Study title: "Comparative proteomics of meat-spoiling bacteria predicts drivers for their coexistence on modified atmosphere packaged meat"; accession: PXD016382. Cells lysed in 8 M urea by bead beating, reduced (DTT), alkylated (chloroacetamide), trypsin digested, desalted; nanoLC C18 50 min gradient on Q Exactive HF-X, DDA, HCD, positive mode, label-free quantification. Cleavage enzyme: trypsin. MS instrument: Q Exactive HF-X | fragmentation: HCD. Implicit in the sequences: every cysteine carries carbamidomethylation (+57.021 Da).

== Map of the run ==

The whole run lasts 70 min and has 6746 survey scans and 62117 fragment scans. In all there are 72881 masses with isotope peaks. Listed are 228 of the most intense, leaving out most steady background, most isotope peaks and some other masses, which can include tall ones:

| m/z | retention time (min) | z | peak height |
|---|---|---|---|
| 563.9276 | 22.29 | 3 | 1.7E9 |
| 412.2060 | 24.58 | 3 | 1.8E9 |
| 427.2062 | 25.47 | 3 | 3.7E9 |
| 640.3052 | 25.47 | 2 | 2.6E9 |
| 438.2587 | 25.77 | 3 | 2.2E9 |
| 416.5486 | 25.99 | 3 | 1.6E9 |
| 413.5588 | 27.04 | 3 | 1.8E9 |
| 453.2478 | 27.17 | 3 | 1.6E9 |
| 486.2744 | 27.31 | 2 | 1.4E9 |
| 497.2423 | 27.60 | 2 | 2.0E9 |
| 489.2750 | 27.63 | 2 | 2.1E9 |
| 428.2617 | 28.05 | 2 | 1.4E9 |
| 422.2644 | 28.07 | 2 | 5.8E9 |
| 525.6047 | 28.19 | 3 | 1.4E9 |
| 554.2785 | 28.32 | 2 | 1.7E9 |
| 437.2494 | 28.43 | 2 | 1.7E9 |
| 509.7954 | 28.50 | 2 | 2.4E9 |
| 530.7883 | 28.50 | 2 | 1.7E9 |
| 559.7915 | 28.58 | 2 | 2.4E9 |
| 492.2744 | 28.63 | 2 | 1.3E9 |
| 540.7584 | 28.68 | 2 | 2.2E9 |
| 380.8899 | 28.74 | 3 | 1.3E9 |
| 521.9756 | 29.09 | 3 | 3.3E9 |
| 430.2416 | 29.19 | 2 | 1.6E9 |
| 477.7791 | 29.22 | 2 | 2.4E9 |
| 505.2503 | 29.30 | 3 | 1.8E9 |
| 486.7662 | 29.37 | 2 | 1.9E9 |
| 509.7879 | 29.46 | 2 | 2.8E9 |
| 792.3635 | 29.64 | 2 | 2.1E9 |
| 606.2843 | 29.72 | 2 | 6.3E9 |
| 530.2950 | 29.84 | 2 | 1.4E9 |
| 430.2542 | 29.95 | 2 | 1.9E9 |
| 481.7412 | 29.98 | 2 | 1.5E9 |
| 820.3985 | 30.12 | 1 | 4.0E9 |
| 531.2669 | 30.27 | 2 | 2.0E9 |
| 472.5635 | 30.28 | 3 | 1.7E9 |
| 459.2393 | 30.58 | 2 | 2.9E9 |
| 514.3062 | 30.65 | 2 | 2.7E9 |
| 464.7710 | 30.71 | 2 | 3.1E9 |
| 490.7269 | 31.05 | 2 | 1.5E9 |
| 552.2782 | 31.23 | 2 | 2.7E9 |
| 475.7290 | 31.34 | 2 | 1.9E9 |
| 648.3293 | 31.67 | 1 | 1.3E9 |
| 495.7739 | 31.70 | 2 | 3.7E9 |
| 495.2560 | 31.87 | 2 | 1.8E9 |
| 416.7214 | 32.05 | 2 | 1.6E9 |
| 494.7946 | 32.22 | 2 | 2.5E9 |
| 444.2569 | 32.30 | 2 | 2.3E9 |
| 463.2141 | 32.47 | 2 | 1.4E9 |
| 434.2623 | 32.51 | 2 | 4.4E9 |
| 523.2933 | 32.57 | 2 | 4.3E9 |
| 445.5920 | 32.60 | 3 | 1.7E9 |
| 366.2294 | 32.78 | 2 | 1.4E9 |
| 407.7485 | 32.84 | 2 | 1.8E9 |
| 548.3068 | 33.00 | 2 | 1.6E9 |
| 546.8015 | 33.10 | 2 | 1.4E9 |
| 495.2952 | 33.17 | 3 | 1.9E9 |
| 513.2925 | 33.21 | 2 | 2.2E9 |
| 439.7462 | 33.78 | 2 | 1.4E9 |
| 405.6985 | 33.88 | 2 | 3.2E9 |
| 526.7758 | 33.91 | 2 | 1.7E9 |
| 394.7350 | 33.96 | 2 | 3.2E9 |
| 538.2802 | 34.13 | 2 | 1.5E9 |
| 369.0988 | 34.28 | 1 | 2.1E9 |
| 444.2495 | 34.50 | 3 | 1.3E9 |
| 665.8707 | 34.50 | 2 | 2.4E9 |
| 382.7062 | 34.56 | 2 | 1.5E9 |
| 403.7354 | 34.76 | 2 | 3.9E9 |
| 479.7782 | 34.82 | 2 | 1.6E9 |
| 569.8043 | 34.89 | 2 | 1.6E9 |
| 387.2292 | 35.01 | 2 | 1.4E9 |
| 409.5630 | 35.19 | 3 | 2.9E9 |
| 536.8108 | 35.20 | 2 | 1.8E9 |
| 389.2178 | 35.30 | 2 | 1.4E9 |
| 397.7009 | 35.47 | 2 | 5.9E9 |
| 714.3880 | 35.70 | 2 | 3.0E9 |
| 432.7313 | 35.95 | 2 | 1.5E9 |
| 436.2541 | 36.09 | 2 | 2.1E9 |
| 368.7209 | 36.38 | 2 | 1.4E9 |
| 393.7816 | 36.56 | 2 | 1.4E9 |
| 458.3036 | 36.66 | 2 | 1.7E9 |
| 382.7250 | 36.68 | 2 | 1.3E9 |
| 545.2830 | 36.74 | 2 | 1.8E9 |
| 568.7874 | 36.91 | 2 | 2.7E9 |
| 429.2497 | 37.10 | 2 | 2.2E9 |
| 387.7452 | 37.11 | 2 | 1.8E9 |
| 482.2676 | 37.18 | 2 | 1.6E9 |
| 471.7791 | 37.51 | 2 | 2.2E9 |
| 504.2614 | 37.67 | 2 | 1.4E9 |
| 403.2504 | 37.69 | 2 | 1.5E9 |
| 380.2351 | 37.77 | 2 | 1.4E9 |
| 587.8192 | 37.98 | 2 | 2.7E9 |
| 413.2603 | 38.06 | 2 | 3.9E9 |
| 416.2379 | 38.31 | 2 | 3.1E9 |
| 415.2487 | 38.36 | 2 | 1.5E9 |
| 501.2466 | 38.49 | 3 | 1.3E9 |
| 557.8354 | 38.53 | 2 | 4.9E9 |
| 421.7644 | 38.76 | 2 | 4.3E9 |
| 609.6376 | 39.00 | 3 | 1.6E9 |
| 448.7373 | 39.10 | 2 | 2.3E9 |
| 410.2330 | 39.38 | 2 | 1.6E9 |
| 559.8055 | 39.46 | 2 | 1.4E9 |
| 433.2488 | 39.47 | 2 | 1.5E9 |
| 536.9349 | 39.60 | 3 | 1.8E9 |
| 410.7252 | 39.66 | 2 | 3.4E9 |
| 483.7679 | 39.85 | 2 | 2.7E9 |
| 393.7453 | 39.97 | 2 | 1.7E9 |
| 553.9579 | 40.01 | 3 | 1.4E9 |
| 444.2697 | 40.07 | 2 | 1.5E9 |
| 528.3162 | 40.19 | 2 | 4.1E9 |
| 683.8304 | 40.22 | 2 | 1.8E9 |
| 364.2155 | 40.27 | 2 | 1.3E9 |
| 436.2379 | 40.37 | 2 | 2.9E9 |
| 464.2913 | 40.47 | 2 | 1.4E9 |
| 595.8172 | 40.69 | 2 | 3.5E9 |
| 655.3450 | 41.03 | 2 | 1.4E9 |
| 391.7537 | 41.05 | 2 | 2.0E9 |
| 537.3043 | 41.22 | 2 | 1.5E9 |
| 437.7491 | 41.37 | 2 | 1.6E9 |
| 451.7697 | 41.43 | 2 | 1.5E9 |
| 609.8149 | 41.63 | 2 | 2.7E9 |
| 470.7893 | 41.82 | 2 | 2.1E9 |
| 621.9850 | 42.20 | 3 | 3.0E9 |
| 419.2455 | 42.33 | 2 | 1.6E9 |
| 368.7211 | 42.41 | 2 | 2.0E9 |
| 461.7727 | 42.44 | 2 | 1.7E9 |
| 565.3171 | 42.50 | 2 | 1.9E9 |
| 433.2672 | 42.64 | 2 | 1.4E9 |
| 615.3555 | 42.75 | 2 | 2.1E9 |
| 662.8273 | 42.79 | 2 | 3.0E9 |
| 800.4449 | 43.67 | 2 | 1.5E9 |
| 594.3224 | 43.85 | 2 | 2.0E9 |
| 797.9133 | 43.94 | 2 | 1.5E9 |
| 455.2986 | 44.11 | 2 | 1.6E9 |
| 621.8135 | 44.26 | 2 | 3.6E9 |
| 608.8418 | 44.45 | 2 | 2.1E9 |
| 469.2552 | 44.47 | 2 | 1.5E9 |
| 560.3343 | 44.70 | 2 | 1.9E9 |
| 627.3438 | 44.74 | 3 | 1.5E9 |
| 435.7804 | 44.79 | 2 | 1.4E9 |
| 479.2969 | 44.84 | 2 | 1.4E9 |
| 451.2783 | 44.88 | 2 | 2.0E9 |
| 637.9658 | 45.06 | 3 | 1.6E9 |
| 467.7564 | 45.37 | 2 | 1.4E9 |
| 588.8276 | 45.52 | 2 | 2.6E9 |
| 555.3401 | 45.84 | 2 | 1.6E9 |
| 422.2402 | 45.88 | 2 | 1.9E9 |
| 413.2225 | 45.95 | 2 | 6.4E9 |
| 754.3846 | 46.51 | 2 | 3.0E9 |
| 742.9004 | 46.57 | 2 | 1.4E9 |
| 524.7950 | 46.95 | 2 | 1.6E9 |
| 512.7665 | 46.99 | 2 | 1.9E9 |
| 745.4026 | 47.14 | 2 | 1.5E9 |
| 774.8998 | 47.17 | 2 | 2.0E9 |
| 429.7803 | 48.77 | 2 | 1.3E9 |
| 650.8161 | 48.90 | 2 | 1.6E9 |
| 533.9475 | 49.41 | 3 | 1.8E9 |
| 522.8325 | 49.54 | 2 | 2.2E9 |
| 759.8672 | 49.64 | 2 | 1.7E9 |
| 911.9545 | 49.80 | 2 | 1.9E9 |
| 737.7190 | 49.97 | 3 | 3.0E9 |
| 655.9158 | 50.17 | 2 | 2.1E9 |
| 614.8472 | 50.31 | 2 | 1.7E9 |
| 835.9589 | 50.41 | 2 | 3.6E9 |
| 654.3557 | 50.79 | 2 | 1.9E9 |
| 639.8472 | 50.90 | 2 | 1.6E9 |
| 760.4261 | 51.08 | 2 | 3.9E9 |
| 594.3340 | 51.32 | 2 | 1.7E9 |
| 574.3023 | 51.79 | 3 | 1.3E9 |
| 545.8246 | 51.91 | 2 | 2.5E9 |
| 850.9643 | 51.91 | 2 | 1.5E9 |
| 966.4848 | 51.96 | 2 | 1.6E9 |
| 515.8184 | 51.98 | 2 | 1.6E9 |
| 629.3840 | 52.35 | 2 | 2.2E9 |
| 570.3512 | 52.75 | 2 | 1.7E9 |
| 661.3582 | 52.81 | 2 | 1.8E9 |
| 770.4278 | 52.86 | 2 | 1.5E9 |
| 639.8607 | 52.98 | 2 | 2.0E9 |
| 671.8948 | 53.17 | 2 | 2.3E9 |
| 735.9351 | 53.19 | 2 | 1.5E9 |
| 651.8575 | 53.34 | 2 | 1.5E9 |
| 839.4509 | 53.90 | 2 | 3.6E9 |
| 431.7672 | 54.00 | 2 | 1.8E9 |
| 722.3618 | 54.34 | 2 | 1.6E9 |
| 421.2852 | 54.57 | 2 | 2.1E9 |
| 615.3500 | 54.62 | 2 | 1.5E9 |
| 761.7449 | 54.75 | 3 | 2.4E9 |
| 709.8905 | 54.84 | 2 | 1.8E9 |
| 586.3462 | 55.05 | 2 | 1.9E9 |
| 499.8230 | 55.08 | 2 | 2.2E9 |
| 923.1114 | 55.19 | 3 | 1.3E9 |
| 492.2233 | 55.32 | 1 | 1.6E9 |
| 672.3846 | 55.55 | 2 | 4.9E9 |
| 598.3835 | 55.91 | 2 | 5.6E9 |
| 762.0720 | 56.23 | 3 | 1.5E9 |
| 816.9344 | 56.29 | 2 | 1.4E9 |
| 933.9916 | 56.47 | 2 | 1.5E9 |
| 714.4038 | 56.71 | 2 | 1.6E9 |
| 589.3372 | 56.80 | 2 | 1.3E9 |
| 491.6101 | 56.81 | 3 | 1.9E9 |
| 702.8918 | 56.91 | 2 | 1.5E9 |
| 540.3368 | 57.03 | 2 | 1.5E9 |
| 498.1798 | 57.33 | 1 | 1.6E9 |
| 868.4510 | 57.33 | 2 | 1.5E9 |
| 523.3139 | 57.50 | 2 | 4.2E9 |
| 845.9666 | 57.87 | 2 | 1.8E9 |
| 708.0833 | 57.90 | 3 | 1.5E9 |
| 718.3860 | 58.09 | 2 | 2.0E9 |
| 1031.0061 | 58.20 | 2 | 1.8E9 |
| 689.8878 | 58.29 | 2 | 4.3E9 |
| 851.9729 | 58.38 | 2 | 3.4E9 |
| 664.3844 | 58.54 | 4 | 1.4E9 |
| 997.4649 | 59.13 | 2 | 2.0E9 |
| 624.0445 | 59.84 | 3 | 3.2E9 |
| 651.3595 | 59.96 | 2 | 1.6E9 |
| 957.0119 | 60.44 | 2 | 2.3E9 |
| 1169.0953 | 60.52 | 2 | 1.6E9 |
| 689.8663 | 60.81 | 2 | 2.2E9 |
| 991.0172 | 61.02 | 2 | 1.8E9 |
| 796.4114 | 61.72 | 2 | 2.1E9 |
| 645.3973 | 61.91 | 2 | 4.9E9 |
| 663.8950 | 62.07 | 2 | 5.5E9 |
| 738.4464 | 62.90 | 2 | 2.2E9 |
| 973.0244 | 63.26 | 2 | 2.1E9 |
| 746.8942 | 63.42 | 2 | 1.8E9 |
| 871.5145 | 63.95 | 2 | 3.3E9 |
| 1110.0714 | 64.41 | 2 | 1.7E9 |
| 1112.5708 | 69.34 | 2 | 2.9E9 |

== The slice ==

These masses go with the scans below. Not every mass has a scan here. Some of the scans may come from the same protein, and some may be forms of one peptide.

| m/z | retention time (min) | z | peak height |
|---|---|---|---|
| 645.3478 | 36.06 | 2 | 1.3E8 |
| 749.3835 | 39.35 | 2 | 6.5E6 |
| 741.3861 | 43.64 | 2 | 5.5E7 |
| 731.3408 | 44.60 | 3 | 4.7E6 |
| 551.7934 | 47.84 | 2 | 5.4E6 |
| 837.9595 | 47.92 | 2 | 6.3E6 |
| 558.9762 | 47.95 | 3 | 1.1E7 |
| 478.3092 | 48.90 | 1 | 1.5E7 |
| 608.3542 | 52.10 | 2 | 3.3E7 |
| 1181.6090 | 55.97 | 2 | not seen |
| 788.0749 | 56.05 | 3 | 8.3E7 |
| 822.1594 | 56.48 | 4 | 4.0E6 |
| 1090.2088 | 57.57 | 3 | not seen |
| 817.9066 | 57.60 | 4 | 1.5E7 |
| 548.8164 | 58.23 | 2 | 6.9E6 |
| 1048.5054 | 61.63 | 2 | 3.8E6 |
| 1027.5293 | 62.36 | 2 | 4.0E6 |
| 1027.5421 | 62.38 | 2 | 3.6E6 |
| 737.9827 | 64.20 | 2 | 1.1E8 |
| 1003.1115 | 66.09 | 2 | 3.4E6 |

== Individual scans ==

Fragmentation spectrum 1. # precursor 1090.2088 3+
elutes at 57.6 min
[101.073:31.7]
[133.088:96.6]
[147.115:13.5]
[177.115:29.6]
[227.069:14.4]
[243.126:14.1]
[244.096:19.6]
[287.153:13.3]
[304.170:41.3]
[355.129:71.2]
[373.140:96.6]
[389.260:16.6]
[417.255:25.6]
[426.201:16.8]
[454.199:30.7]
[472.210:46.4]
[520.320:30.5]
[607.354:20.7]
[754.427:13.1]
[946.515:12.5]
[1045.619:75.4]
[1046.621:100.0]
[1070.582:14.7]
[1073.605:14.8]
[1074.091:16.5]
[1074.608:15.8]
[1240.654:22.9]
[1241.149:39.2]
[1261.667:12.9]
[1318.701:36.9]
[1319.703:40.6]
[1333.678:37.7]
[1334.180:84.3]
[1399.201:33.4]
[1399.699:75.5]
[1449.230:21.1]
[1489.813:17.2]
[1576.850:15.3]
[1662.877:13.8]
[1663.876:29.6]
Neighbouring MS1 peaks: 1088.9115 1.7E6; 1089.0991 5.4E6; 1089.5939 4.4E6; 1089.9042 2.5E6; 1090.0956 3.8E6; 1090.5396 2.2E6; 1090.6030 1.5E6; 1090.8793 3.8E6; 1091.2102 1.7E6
ID: EDQVMGEGNYALAGHNMIDKDLLFSPLYK
Match probability: 90%
Protein: Class A sortase (CKN69_08945, A0A2R7ZVL6)
Fragment matches: 147.115 y1; 520.320 y4; 607.354 y5; 754.427 y6; 1240.654 y22²⁺; 1333.678 y24²⁺; 1399.201 y25²⁺; 373.140 b3; 472.210 b4; 227.069 b2-H2O; 355.129 b3-H2O; 454.199 b4-H2O; 244.096 internal GEG; 101.073 Imm-Q; 1241.149 y22²⁺ M+1; 1334.180 y24²⁺ M+1; 1399.699 y25²⁺ M+1

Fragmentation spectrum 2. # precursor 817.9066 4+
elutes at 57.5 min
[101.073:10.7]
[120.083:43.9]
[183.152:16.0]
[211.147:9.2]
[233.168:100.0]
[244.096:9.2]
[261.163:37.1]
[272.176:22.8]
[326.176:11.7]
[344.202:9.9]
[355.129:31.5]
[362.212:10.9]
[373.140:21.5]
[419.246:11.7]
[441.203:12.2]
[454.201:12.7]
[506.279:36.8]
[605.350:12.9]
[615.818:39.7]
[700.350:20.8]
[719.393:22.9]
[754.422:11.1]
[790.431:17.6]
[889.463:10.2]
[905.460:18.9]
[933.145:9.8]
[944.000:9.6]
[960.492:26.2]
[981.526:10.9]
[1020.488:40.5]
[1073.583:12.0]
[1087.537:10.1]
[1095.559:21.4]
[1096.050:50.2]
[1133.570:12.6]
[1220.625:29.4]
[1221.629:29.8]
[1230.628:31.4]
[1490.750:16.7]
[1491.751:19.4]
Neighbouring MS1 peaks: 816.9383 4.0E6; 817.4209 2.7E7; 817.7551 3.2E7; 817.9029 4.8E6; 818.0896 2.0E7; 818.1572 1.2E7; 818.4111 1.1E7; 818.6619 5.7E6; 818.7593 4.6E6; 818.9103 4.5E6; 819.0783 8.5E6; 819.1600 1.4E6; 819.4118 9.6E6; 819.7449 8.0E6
ID: EDQVMGEGNYALAGHNMIDKDLLFSPLYK
Match probability: 60%
Protein: Class A sortase (CKN69_08945, A0A2R7ZVL6), if the peptide is right
Fragment matches: 754.422 y6; 981.526 y17²⁺; 1073.583 y19²⁺; 889.463 y24³⁺; 933.145 y25³⁺; 373.140 b3; 355.129 b3-H2O; 454.201 b4-H2O; 101.073 Imm-Q; 120.083 Imm-F
Another precursor seems to contribute: FITVTNHFPYPLDDANVSFPR/3 at m/z 817.42, with 261.163 b2; 272.176 y2; 362.212 b3; 419.246 y3; 506.279 y4; 605.350 y5; 719.393 y6; 790.431 y7; 905.460 y8; 1020.488 y9; 1133.570 y10; 1220.625 b10; 1230.628 y11; 1490.750 y13

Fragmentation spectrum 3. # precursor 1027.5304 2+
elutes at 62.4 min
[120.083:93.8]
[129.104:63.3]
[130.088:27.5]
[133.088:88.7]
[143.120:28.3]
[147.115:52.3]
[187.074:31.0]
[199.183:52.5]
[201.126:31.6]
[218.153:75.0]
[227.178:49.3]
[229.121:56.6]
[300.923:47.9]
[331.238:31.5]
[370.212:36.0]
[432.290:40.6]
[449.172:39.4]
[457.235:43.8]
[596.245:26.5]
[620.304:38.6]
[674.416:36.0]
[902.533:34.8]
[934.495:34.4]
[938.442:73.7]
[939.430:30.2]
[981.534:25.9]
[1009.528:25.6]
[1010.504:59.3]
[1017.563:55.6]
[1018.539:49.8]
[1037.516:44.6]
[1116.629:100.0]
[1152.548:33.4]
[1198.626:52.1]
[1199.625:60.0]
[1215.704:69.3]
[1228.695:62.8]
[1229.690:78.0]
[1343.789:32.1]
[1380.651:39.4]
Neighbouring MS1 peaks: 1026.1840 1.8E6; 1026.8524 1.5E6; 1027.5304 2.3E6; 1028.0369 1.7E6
ID: GEFDFDKVVDLDLETIAK
Match probability: 99%
Protein: Class A sortase (CKN69_08945, A0A2R7ZVL6)
Fragment matches: 147.115 y1; 218.153 y2; 331.238 y3; 432.290 y4; 674.416 y6; 902.533 y8; 1017.563 y9; 1116.629 y10; 1215.704 y11; 1343.789 y12; 934.495 y16²⁺; 187.074 b2; 449.172 b4; 596.245 b5; 938.442 b8; 1037.516 b9; 1152.548 b10; 1380.651 b12; 129.104 y1-H2O; 130.088 y1-NH3; 201.126 y2-NH3; 1018.539 parent-H2O²⁺; 229.121 internal DL; 457.235 internal DLDL; 120.083 Imm-F

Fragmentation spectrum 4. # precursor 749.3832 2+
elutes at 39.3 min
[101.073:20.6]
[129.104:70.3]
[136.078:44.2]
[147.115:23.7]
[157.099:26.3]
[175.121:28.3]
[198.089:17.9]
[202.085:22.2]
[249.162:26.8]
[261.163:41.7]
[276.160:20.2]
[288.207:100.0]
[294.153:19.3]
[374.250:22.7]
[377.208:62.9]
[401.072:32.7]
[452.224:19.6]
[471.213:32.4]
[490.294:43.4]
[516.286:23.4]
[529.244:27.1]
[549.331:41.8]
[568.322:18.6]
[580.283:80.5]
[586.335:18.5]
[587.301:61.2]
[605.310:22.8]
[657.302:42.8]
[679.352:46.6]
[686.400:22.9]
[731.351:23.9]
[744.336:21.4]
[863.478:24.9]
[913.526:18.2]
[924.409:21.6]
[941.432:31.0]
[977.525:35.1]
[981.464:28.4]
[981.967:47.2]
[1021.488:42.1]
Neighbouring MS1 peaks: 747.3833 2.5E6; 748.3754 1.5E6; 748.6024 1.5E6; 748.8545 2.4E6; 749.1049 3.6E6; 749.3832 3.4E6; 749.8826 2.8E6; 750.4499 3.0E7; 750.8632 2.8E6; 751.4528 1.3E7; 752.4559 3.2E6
ID: GVSNYNLAVGAGTM[Oxidation]K
Match probability: 99%
Protein: Class A sortase (CKN69_08945, A0A2R7ZVL6)
Fragment matches: 147.115 y1; 294.153 y2; 452.224 y4; 580.283 y6; 679.352 y7; 863.478 y9; 977.525 y10; 157.099 b2; 516.286 y6-CH4SO; 913.526 y10-CH4SO; 731.351 b7-NH3; 129.104 a2; 136.078 Imm-Y

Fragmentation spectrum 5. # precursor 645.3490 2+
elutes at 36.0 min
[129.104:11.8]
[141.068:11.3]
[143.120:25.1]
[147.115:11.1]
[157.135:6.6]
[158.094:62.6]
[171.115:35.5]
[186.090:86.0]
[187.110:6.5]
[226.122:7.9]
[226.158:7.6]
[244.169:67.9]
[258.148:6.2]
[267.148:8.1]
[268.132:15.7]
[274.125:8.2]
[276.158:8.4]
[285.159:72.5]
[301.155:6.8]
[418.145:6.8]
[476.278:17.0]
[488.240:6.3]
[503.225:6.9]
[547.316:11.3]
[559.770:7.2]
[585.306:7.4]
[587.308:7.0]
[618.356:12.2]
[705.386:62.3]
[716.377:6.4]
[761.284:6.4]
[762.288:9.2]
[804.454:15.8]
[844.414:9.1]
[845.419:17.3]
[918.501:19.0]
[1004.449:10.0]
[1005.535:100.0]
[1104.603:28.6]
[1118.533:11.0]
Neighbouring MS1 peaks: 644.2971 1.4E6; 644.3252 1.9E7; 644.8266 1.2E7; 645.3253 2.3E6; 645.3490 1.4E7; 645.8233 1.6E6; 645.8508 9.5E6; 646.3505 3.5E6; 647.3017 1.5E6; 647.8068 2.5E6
ID: NAVSNVSAASIEK
Match probability: 99%
Protein: Class A sortase (CKN69_08945, A0A2R7ZVL6)
Fragment matches: 147.115 y1; 276.158 y2; 476.278 y4; 547.316 y5; 618.356 y6; 705.386 y7; 804.454 y8; 918.501 y9; 1005.535 y10; 1104.603 y11; 186.090 b2; 285.159 b3; 585.306 b6; 129.104 y1-H2O; 258.148 y2-H2O; 267.148 b3-H2O; 268.132 b3-NH3; 158.094 a2; 187.110 internal VS; 301.155 internal VSN
Another precursor seems to contribute: VAICEQVEDPK/2 at m/z 644.33, with 171.115 b2; 244.169 y2; 488.240 y4; 587.308 y5; 844.414 y7; 1004.449 y8

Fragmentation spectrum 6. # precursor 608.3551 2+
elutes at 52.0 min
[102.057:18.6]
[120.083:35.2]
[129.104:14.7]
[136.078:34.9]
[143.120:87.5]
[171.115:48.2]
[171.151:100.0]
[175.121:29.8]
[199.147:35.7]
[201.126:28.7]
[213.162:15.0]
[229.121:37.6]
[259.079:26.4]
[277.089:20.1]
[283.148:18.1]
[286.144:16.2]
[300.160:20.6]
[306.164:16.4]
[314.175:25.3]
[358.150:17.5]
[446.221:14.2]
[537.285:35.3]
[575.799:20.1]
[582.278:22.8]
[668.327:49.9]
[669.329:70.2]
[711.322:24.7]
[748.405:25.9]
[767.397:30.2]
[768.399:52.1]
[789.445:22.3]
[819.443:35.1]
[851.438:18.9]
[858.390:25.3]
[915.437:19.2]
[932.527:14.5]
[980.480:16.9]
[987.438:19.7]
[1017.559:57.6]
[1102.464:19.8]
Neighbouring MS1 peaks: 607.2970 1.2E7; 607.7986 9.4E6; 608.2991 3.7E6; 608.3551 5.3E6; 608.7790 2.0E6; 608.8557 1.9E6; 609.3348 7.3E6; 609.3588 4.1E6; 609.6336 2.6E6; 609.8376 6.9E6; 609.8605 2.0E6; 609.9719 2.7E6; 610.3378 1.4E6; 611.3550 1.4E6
ID: VVDLDLETIAK
Match probability: 90%
Protein: Class A sortase (CKN69_08945, A0A2R7ZVL6)
Fragment matches: 789.445 y7; 1017.559 y9; 199.147 b2; 314.175 b3; 201.126 y2-NH3; 171.151 a2

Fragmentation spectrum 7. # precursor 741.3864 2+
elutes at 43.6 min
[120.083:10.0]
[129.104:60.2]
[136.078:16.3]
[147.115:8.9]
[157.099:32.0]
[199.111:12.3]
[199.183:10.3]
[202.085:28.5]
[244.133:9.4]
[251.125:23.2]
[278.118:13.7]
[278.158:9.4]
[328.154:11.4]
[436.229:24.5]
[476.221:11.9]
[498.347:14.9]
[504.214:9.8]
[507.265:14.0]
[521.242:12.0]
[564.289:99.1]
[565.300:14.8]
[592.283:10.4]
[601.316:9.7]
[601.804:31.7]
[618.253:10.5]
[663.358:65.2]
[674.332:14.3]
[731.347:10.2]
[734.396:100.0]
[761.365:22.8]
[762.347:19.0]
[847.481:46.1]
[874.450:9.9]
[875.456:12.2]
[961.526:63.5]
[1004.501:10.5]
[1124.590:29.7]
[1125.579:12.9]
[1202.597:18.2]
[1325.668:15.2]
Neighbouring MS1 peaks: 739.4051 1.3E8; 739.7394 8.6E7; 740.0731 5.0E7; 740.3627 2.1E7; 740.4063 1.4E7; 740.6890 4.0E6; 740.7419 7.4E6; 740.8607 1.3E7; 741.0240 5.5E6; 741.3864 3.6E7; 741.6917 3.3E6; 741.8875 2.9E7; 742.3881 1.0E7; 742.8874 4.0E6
Relative to scan 4, this peptide measures about 15.99 Da lighter. The peaks in common include that scan's b2 and y1. Moved by the same mass: that scan's y2 to 278.158, y4 to 436.229, y6 to 564.289, y7 to 663.358, y9 to 847.481.
ID: GVSNYNLAVGAGTMK
Match probability: 99%
Protein: Class A sortase (CKN69_08945, A0A2R7ZVL6)
Fragment matches: 147.115 y1; 278.158 y2; 436.229 y4; 507.265 y5; 564.289 y6; 663.358 y7; 734.396 y8; 847.481 y9; 961.526 y10; 1124.590 y11; 1325.668 y13; 157.099 b2; 244.133 b3; 521.242 b5; 504.214 b5-NH3; 731.347 b7-NH3; 129.104 a2; 202.085 internal SN; 278.118 internal NY; 136.078 Imm-Y

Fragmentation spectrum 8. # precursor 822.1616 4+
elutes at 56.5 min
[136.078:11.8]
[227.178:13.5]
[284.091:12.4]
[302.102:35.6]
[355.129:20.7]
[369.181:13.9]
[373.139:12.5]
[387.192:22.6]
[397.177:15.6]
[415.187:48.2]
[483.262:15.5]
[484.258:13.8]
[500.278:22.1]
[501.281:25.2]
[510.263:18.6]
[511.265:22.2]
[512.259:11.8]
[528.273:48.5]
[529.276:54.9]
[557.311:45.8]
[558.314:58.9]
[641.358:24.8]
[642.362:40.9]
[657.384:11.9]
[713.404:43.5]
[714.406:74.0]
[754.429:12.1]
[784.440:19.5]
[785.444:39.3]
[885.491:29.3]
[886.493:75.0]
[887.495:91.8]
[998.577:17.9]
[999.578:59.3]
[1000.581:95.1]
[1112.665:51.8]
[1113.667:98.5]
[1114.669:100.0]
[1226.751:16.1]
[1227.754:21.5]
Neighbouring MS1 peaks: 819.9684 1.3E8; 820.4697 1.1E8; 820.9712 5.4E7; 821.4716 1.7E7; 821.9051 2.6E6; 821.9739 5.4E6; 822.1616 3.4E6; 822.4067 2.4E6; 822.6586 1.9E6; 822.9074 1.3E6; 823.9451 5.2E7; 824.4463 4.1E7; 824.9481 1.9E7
ID: no confident match

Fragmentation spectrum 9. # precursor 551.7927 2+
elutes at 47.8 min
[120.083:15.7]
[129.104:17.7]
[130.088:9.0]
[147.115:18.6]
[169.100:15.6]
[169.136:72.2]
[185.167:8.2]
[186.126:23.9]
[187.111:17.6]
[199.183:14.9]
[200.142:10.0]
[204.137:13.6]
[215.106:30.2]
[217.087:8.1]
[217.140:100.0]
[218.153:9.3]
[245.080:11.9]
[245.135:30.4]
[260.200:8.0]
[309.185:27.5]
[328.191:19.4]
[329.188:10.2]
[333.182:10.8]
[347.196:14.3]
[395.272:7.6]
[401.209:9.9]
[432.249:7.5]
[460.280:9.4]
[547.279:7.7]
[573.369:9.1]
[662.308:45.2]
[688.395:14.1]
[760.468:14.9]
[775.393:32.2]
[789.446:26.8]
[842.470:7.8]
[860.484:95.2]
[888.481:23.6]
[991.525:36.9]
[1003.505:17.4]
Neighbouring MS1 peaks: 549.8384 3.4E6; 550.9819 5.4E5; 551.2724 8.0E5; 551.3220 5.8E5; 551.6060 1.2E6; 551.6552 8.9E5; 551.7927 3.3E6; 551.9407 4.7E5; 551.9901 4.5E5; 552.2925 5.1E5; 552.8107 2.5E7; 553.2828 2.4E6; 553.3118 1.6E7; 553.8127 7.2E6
ID: VDLIDDVEGK
Match probability: 99%
Protein: Class A sortase (CKN69_08945, A0A2R7ZVL6)
Fragment matches: 147.115 y1; 204.137 y2; 333.182 y3; 432.249 y4; 547.279 y5; 662.308 y6; 775.393 y7; 888.481 y8; 1003.505 y9; 215.106 b2; 328.191 b3; 129.104 y1-H2O; 130.088 y1-NH3; 186.126 y2-H2O; 187.111 a2

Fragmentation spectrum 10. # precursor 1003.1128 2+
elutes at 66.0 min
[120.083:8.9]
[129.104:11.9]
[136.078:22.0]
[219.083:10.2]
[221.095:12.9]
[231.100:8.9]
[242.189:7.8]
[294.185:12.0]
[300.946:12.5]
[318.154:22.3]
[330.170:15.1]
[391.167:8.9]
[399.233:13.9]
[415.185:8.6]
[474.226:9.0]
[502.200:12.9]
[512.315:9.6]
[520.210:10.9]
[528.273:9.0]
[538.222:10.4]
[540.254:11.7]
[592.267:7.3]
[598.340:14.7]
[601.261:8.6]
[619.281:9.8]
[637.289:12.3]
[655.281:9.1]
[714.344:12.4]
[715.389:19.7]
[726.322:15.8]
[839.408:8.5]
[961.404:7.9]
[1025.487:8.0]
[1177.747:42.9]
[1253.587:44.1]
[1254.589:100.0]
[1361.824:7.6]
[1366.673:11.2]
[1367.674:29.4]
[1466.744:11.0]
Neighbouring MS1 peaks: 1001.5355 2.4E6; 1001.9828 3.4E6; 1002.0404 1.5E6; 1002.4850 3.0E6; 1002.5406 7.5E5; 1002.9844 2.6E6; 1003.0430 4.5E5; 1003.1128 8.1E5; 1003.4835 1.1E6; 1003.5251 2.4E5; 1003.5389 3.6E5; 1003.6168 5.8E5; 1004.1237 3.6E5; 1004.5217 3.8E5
ID: M[Oxidation]AVVGGIAIPGVNINLPIIK
Match probability: 90%
Protein: Class A sortase (CKN69_08945, A0A2R7ZVL6)
Fragment matches: 1177.747 y11; 219.083 b2; 318.154 b3; 715.389 b8; 129.104 y1-H2O; 242.189 y2-H2O
Another precursor seems to contribute: YGSTEVLPMWIADMDFK/2 at m/z 1001.99, with 221.095 b2; 294.185 y2; 538.222 b5; 540.254 y4; 637.289 b6; 655.281 y5; 726.322 y6; 839.408 y7; 1025.487 y8; 1253.587 y10; 1366.673 y11

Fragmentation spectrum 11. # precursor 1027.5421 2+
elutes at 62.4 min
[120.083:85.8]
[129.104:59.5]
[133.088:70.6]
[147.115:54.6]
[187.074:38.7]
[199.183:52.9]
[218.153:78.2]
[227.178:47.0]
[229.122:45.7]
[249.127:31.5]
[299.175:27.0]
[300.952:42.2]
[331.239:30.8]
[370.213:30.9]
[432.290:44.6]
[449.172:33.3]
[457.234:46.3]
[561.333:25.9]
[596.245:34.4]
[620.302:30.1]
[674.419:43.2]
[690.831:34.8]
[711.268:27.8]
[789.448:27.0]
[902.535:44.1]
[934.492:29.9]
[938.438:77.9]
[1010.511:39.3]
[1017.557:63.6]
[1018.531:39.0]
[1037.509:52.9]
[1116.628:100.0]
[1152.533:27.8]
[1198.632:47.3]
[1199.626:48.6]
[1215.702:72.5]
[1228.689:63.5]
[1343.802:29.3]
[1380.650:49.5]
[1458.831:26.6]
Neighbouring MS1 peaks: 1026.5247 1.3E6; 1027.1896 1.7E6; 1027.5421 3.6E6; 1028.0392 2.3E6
The same precursor as scan 3 and at about the same time. Shared peaks include scan 3's y4, y6, y8, y9, y10, y11, y12 and y16²⁺.
ID: GEFDFDKVVDLDLETIAK
Match probability: 90%
Protein: Class A sortase (CKN69_08945, A0A2R7ZVL6)
Fragment matches: 147.115 y1; 218.153 y2; 331.239 y3; 432.290 y4; 561.333 y5; 674.419 y6; 789.448 y7; 902.535 y8; 1017.557 y9; 1116.628 y10; 1215.702 y11; 1343.802 y12; 1458.831 y13; 934.492 y16²⁺; 187.074 b2; 449.172 b4; 596.245 b5; 711.268 b6; 938.438 b8; 1037.509 b9; 1152.533 b10; 1380.650 b12; 690.831 b12²⁺; 129.104 y1-H2O; 1018.531 parent-H2O²⁺; 229.122 internal DL; 457.234 internal DLDL; 120.083 Imm-F

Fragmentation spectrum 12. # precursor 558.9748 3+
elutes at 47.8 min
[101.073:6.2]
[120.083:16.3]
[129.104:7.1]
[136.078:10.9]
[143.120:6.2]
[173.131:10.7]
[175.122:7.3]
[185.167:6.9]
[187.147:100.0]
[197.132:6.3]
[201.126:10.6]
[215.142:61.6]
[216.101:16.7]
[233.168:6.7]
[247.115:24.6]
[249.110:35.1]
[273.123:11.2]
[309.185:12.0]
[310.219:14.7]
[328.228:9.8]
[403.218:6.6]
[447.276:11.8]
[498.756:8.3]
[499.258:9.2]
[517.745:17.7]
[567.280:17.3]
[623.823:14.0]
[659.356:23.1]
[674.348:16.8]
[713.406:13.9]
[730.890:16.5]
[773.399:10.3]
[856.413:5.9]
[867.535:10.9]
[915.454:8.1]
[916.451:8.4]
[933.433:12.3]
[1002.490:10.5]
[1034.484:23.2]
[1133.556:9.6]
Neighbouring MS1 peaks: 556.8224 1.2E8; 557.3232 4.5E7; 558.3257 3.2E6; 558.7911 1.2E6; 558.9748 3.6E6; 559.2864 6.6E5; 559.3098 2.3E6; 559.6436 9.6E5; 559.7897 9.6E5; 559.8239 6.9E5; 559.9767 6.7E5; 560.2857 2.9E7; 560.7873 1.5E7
ID: TLLTLVTCNPDGSKR
Match probability: 99%
Protein: Class A sortase (CKN69_08945, A0A2R7ZVL6)
Fragment matches: 175.122 y1; 447.276 y4; 659.356 y6; 773.399 y7; 933.433 y8; 1034.484 y9; 517.745 y9²⁺; 1133.556 y10; 567.280 y10²⁺; 623.823 y11²⁺; 674.348 y12²⁺; 730.890 y13²⁺; 215.142 b2; 328.228 b3; 197.132 b2-H2O; 310.219 b3-H2O; 187.147 a2; 173.131 internal VT-CO; 201.126 internal VT

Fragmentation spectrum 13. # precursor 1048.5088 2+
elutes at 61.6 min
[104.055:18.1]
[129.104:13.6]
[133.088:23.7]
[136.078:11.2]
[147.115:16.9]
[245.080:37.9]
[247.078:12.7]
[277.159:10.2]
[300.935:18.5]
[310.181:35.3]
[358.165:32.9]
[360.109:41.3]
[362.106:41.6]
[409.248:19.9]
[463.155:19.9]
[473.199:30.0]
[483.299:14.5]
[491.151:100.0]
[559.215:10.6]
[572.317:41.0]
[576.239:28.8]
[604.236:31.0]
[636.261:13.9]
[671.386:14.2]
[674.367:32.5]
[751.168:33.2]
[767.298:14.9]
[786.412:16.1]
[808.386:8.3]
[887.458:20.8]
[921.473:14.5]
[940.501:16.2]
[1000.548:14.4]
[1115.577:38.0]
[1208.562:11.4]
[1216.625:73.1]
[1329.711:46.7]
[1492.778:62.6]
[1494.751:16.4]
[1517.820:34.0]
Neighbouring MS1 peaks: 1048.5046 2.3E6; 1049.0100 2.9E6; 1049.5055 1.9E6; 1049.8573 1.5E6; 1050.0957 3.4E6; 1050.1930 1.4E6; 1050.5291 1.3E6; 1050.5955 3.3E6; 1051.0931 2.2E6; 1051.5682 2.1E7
ID: MDDEIYLTDLTDVYVYK
Match probability: 99%
Protein: Class A sortase (CKN69_08945, A0A2R7ZVL6)
Fragment matches: 147.115 y1; 310.181 y2; 409.248 y3; 572.317 y4; 671.386 y5; 786.412 y6; 887.458 y7; 1000.548 y8; 1115.577 y9; 1216.625 y10; 1329.711 y11; 1492.778 y12; 247.078 b2; 362.106 b3; 491.151 b4; 604.236 b5; 767.298 b6; 129.104 y1-H2O; 463.155 a4; 576.239 a5; 245.080 internal DE; 277.159 internal IY; 358.165 internal DEI; 360.109 internal DDE; 104.055 Imm-M; 136.078 Imm-Y

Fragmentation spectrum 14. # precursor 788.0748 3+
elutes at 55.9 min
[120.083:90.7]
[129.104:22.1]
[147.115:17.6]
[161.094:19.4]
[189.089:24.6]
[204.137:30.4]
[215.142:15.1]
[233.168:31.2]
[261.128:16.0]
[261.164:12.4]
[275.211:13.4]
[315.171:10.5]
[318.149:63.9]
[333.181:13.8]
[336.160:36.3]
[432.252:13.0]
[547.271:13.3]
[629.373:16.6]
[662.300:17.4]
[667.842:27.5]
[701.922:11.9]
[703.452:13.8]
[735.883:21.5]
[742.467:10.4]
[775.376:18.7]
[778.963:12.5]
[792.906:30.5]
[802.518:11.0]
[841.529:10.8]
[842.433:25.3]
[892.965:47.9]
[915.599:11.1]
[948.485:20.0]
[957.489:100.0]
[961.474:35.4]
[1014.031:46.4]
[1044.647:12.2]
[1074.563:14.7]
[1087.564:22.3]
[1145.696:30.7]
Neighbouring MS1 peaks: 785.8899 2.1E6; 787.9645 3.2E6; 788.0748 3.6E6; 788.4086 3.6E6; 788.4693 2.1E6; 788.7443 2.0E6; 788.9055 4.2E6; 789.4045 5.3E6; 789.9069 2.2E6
Compared with scan 9, the neutral mass is about 1259.63 Da heavier. Shared peaks include scan 9's y1, y2, y3, y4 and y6.
ID: TSFIETVNPDRVDLIDDVEGK
Match probability: 99%
Protein: Class A sortase (CKN69_08945, A0A2R7ZVL6)
Fragment matches: 147.115 y1; 204.137 y2; 333.181 y3; 432.252 y4; 662.300 y6; 735.883 y13²⁺; 792.906 y14²⁺; 842.433 y15²⁺; 892.965 y16²⁺; 957.489 y17²⁺; 1014.031 y18²⁺; 1087.564 y19²⁺; 189.089 b2; 336.160 b3; 129.104 y1-H2O; 315.171 y3-H2O; 948.485 y17-H2O²⁺; 318.149 b3-H2O; 161.094 a2; 233.168 internal FI-CO; 261.164 internal FI; 120.083 Imm-F

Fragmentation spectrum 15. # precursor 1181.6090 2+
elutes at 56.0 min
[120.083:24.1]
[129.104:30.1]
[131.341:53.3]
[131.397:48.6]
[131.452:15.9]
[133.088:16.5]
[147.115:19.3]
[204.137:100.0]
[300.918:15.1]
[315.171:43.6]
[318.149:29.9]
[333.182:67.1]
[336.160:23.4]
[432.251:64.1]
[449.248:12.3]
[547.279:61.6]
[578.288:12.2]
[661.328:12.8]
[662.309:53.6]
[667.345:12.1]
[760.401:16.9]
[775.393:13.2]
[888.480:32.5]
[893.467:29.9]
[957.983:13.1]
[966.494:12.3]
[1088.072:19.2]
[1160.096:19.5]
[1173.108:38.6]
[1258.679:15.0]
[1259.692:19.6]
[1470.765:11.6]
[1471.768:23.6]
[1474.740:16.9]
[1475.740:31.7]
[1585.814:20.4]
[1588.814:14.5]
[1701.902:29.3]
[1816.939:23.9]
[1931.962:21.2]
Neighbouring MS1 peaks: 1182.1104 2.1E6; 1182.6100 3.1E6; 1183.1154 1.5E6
The same neutral mass as scan 14, at another charge and at about the same time. Recurring here: scan 14's b3, y1, y2, y3, y4 and y6.
ID: TSFIETVNPDRVDLIDDVEGK
Match probability: 99%
Protein: Class A sortase (CKN69_08945, A0A2R7ZVL6)
Fragment matches: 147.115 y1; 204.137 y2; 333.182 y3; 432.251 y4; 547.279 y5; 662.309 y6; 775.393 y7; 888.480 y8; 1258.679 y11; 1470.765 y13; 336.160 b3; 449.248 b4; 578.288 b5; 1474.740 b13; 129.104 y1-H2O; 315.171 y3-H2O; 318.149 b3-H2O; 661.328 b6-H2O; 760.401 b7-H2O; 120.083 Imm-F; 1259.692 y11 M+1

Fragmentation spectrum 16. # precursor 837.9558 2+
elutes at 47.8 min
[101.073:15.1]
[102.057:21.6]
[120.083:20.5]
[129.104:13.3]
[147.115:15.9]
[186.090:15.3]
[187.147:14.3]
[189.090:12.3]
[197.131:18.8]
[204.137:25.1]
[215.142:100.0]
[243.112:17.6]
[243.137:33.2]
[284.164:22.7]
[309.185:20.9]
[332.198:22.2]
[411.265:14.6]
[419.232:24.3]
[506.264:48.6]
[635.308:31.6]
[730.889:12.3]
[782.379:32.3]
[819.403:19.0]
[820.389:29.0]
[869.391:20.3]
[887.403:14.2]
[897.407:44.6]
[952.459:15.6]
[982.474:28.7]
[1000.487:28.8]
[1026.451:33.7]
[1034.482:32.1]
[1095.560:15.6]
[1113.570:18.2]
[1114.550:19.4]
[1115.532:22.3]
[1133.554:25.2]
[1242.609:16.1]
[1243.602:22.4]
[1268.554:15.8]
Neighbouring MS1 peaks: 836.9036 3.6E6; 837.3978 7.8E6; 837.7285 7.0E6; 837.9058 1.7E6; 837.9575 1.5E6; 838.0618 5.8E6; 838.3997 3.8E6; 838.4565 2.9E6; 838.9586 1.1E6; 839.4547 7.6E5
The same neutral mass as scan 12, at another charge and at about the same time. Recurring here: scan 12's b2, y9, y10 and y13²⁺.
ID: TLLTLVTCNPDGSKR
Match probability: 60%
Protein: Class A sortase (CKN69_08945, A0A2R7ZVL6), if the peptide is right
Fragment matches: 1034.482 y9; 1133.554 y10; 730.889 y13²⁺; 215.142 b2; 1115.532 y10-H2O; 197.131 b2-H2O; 411.265 b4-H2O; 187.147 a2

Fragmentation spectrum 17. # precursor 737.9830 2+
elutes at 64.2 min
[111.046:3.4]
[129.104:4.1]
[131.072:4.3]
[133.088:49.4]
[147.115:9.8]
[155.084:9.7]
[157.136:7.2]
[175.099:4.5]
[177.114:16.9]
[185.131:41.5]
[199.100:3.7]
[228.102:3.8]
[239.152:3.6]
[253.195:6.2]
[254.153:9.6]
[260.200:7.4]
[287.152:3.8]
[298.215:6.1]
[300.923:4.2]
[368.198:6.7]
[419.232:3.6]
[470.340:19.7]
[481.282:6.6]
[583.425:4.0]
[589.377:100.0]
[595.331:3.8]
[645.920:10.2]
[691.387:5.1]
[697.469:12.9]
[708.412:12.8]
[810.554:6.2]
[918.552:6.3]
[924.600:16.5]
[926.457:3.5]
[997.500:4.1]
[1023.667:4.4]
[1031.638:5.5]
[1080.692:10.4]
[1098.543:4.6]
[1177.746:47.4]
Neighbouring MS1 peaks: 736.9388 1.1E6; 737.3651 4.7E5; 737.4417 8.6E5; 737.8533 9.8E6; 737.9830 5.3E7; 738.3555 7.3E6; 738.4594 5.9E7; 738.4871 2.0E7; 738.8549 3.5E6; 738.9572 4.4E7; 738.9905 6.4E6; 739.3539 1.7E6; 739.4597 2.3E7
ID: IAIPGVNINLPIIK
Match probability: 99%
Protein: Class A sortase (CKN69_08945, A0A2R7ZVL6)
Fragment matches: 147.115 y1; 260.200 y2; 470.340 y4; 583.425 y5; 697.469 y6; 810.554 y7; 924.600 y8; 1023.667 y9; 1080.692 y10; 1177.746 y11; 589.377 y11²⁺; 645.920 y12²⁺; 185.131 b2; 298.215 b3; 129.104 y1-H2O; 157.136 a2; 155.084 internal PG; 254.153 internal PGV; 368.198 internal PGVN; 481.282 internal PGVNI; 595.331 internal PGVNIN

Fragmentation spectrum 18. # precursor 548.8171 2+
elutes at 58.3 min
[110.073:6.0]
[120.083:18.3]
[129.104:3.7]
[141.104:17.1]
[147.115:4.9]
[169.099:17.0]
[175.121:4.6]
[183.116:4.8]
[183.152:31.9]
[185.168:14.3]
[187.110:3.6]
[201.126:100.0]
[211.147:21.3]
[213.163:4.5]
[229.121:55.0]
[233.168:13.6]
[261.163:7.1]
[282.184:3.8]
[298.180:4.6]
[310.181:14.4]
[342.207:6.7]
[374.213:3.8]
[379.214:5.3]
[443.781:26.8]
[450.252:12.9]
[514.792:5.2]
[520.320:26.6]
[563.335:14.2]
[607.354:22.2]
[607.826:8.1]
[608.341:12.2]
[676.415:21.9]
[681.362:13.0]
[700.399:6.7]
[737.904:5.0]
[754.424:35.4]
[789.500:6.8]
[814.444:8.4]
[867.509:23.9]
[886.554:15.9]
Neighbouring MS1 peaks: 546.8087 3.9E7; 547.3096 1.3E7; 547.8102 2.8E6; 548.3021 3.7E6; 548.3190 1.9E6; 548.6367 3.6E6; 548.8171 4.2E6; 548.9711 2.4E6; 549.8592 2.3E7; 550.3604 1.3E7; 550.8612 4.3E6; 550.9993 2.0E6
ID: DLLFSPLYK with an M+1 precursor
Match probability: 99%
Protein: Class A sortase (CKN69_08945, A0A2R7ZVL6)
Fragment matches: 147.115 y1; 310.181 y2; 520.320 y4; 607.354 y5; 754.424 y6; 867.509 y7; 229.121 b2; 342.207 b3; 129.104 y1-H2O; 201.126 a2; 183.152 internal PL-CO; 211.147 internal PL; 233.168 internal LF-CO; 261.163 internal LF; 298.180 internal SPL; 374.213 internal PLY; 120.083 Imm-F

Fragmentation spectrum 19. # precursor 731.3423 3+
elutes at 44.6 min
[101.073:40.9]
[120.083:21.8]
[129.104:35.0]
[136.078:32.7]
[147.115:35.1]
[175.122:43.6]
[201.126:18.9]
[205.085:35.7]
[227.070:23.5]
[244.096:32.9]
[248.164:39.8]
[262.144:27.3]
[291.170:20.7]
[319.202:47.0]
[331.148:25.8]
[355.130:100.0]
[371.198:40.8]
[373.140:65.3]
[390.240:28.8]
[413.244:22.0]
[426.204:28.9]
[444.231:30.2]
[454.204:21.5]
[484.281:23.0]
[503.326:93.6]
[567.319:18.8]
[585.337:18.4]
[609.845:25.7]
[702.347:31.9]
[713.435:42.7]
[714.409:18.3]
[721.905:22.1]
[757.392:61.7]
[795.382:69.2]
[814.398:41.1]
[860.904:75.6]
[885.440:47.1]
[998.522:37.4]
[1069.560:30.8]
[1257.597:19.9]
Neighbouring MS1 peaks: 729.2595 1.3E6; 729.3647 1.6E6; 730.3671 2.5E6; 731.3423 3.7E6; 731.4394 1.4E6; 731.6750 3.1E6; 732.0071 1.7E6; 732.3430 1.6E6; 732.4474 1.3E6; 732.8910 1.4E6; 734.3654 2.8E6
Against scan 1, this peptide measures about 1076.60 Da lighter. Recurring here: that scan's b3 and y1. Moved by the same mass, divided by the ion's charge: scan 1's y22²⁺ to 702.347 (y13²⁺ here), y24²⁺ to 795.382 (y15²⁺ here), y25²⁺ to 860.904 (y16²⁺ here).
ID: EDQVMGEGNYALAGHNMIDK
Match probability: 99%
Protein: Class A sortase (CKN69_08945, A0A2R7ZVL6)
Fragment matches: 147.115 y1; 262.144 y2; 814.398 y7; 885.440 y8; 998.522 y9; 1069.560 y10; 702.347 y13²⁺; 795.382 y15²⁺; 860.904 y16²⁺; 373.140 b3; 129.104 y1-H2O; 227.070 b2-H2O; 355.130 b3-H2O; 454.204 b4-H2O; 244.096 internal DQ; 101.073 Imm-Q; 136.078 Imm-Y

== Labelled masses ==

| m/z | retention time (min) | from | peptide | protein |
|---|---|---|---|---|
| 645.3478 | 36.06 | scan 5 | NAVSNVSAASIEK | Class A sortase (A0A2R7ZVL6) |
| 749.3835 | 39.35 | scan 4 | GVSNYNLAVGAGTM[Oxidation]K | Class A sortase (A0A2R7ZVL6) |
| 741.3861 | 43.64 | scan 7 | GVSNYNLAVGAGTMK | Class A sortase (A0A2R7ZVL6) |
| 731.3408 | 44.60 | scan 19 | EDQVMGEGNYALAGHNMIDK | Class A sortase (A0A2R7ZVL6) |
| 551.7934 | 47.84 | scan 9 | VDLIDDVEGK | Class A sortase (A0A2R7ZVL6) |
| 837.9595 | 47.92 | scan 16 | TLLTLVTCNPDGSKR (uncertain) | Class A sortase (A0A2R7ZVL6), if the peptide is right |
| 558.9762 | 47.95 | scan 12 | TLLTLVTCNPDGSKR | Class A sortase (A0A2R7ZVL6) |
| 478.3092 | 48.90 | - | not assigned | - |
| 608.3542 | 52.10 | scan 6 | VVDLDLETIAK | Class A sortase (A0A2R7ZVL6) |
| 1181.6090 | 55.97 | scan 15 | TSFIETVNPDRVDLIDDVEGK | Class A sortase (A0A2R7ZVL6) |
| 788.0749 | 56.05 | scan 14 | TSFIETVNPDRVDLIDDVEGK | Class A sortase (A0A2R7ZVL6) |
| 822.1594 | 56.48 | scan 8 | not assigned | - |
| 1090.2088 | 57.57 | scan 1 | EDQVMGEGNYALAGHNMIDKDLLFSPLYK | Class A sortase (A0A2R7ZVL6) |
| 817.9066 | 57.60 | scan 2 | EDQVMGEGNYALAGHNMIDKDLLFSPLYK (uncertain) | Class A sortase (A0A2R7ZVL6), if the peptide is right |
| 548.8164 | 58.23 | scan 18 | DLLFSPLYK with an M+1 precursor | Class A sortase (A0A2R7ZVL6) |
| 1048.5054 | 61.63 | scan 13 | MDDEIYLTDLTDVYVYK | Class A sortase (A0A2R7ZVL6) |
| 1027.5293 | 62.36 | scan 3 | GEFDFDKVVDLDLETIAK | Class A sortase (A0A2R7ZVL6) |
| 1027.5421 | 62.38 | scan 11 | GEFDFDKVVDLDLETIAK | Class A sortase (A0A2R7ZVL6) |
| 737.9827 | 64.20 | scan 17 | IAIPGVNINLPIIK | Class A sortase (A0A2R7ZVL6) |
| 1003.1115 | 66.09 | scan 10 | M[Oxidation]AVVGGIAIPGVNINLPIIK | Class A sortase (A0A2R7ZVL6) |

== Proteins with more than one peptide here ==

- Scans 1, 3, 4, 5, 6, 7, 9, 10, 11, 12, 13, 14, 15, 17, 18 and 19: 13 peptides of Class A sortase (CKN69_08945, A0A2R7ZVL6). These scans cover residues 47-59, 65-82, 90-153 and 156-208 of its 240 residues. Scans 2 and 16 may belong here too.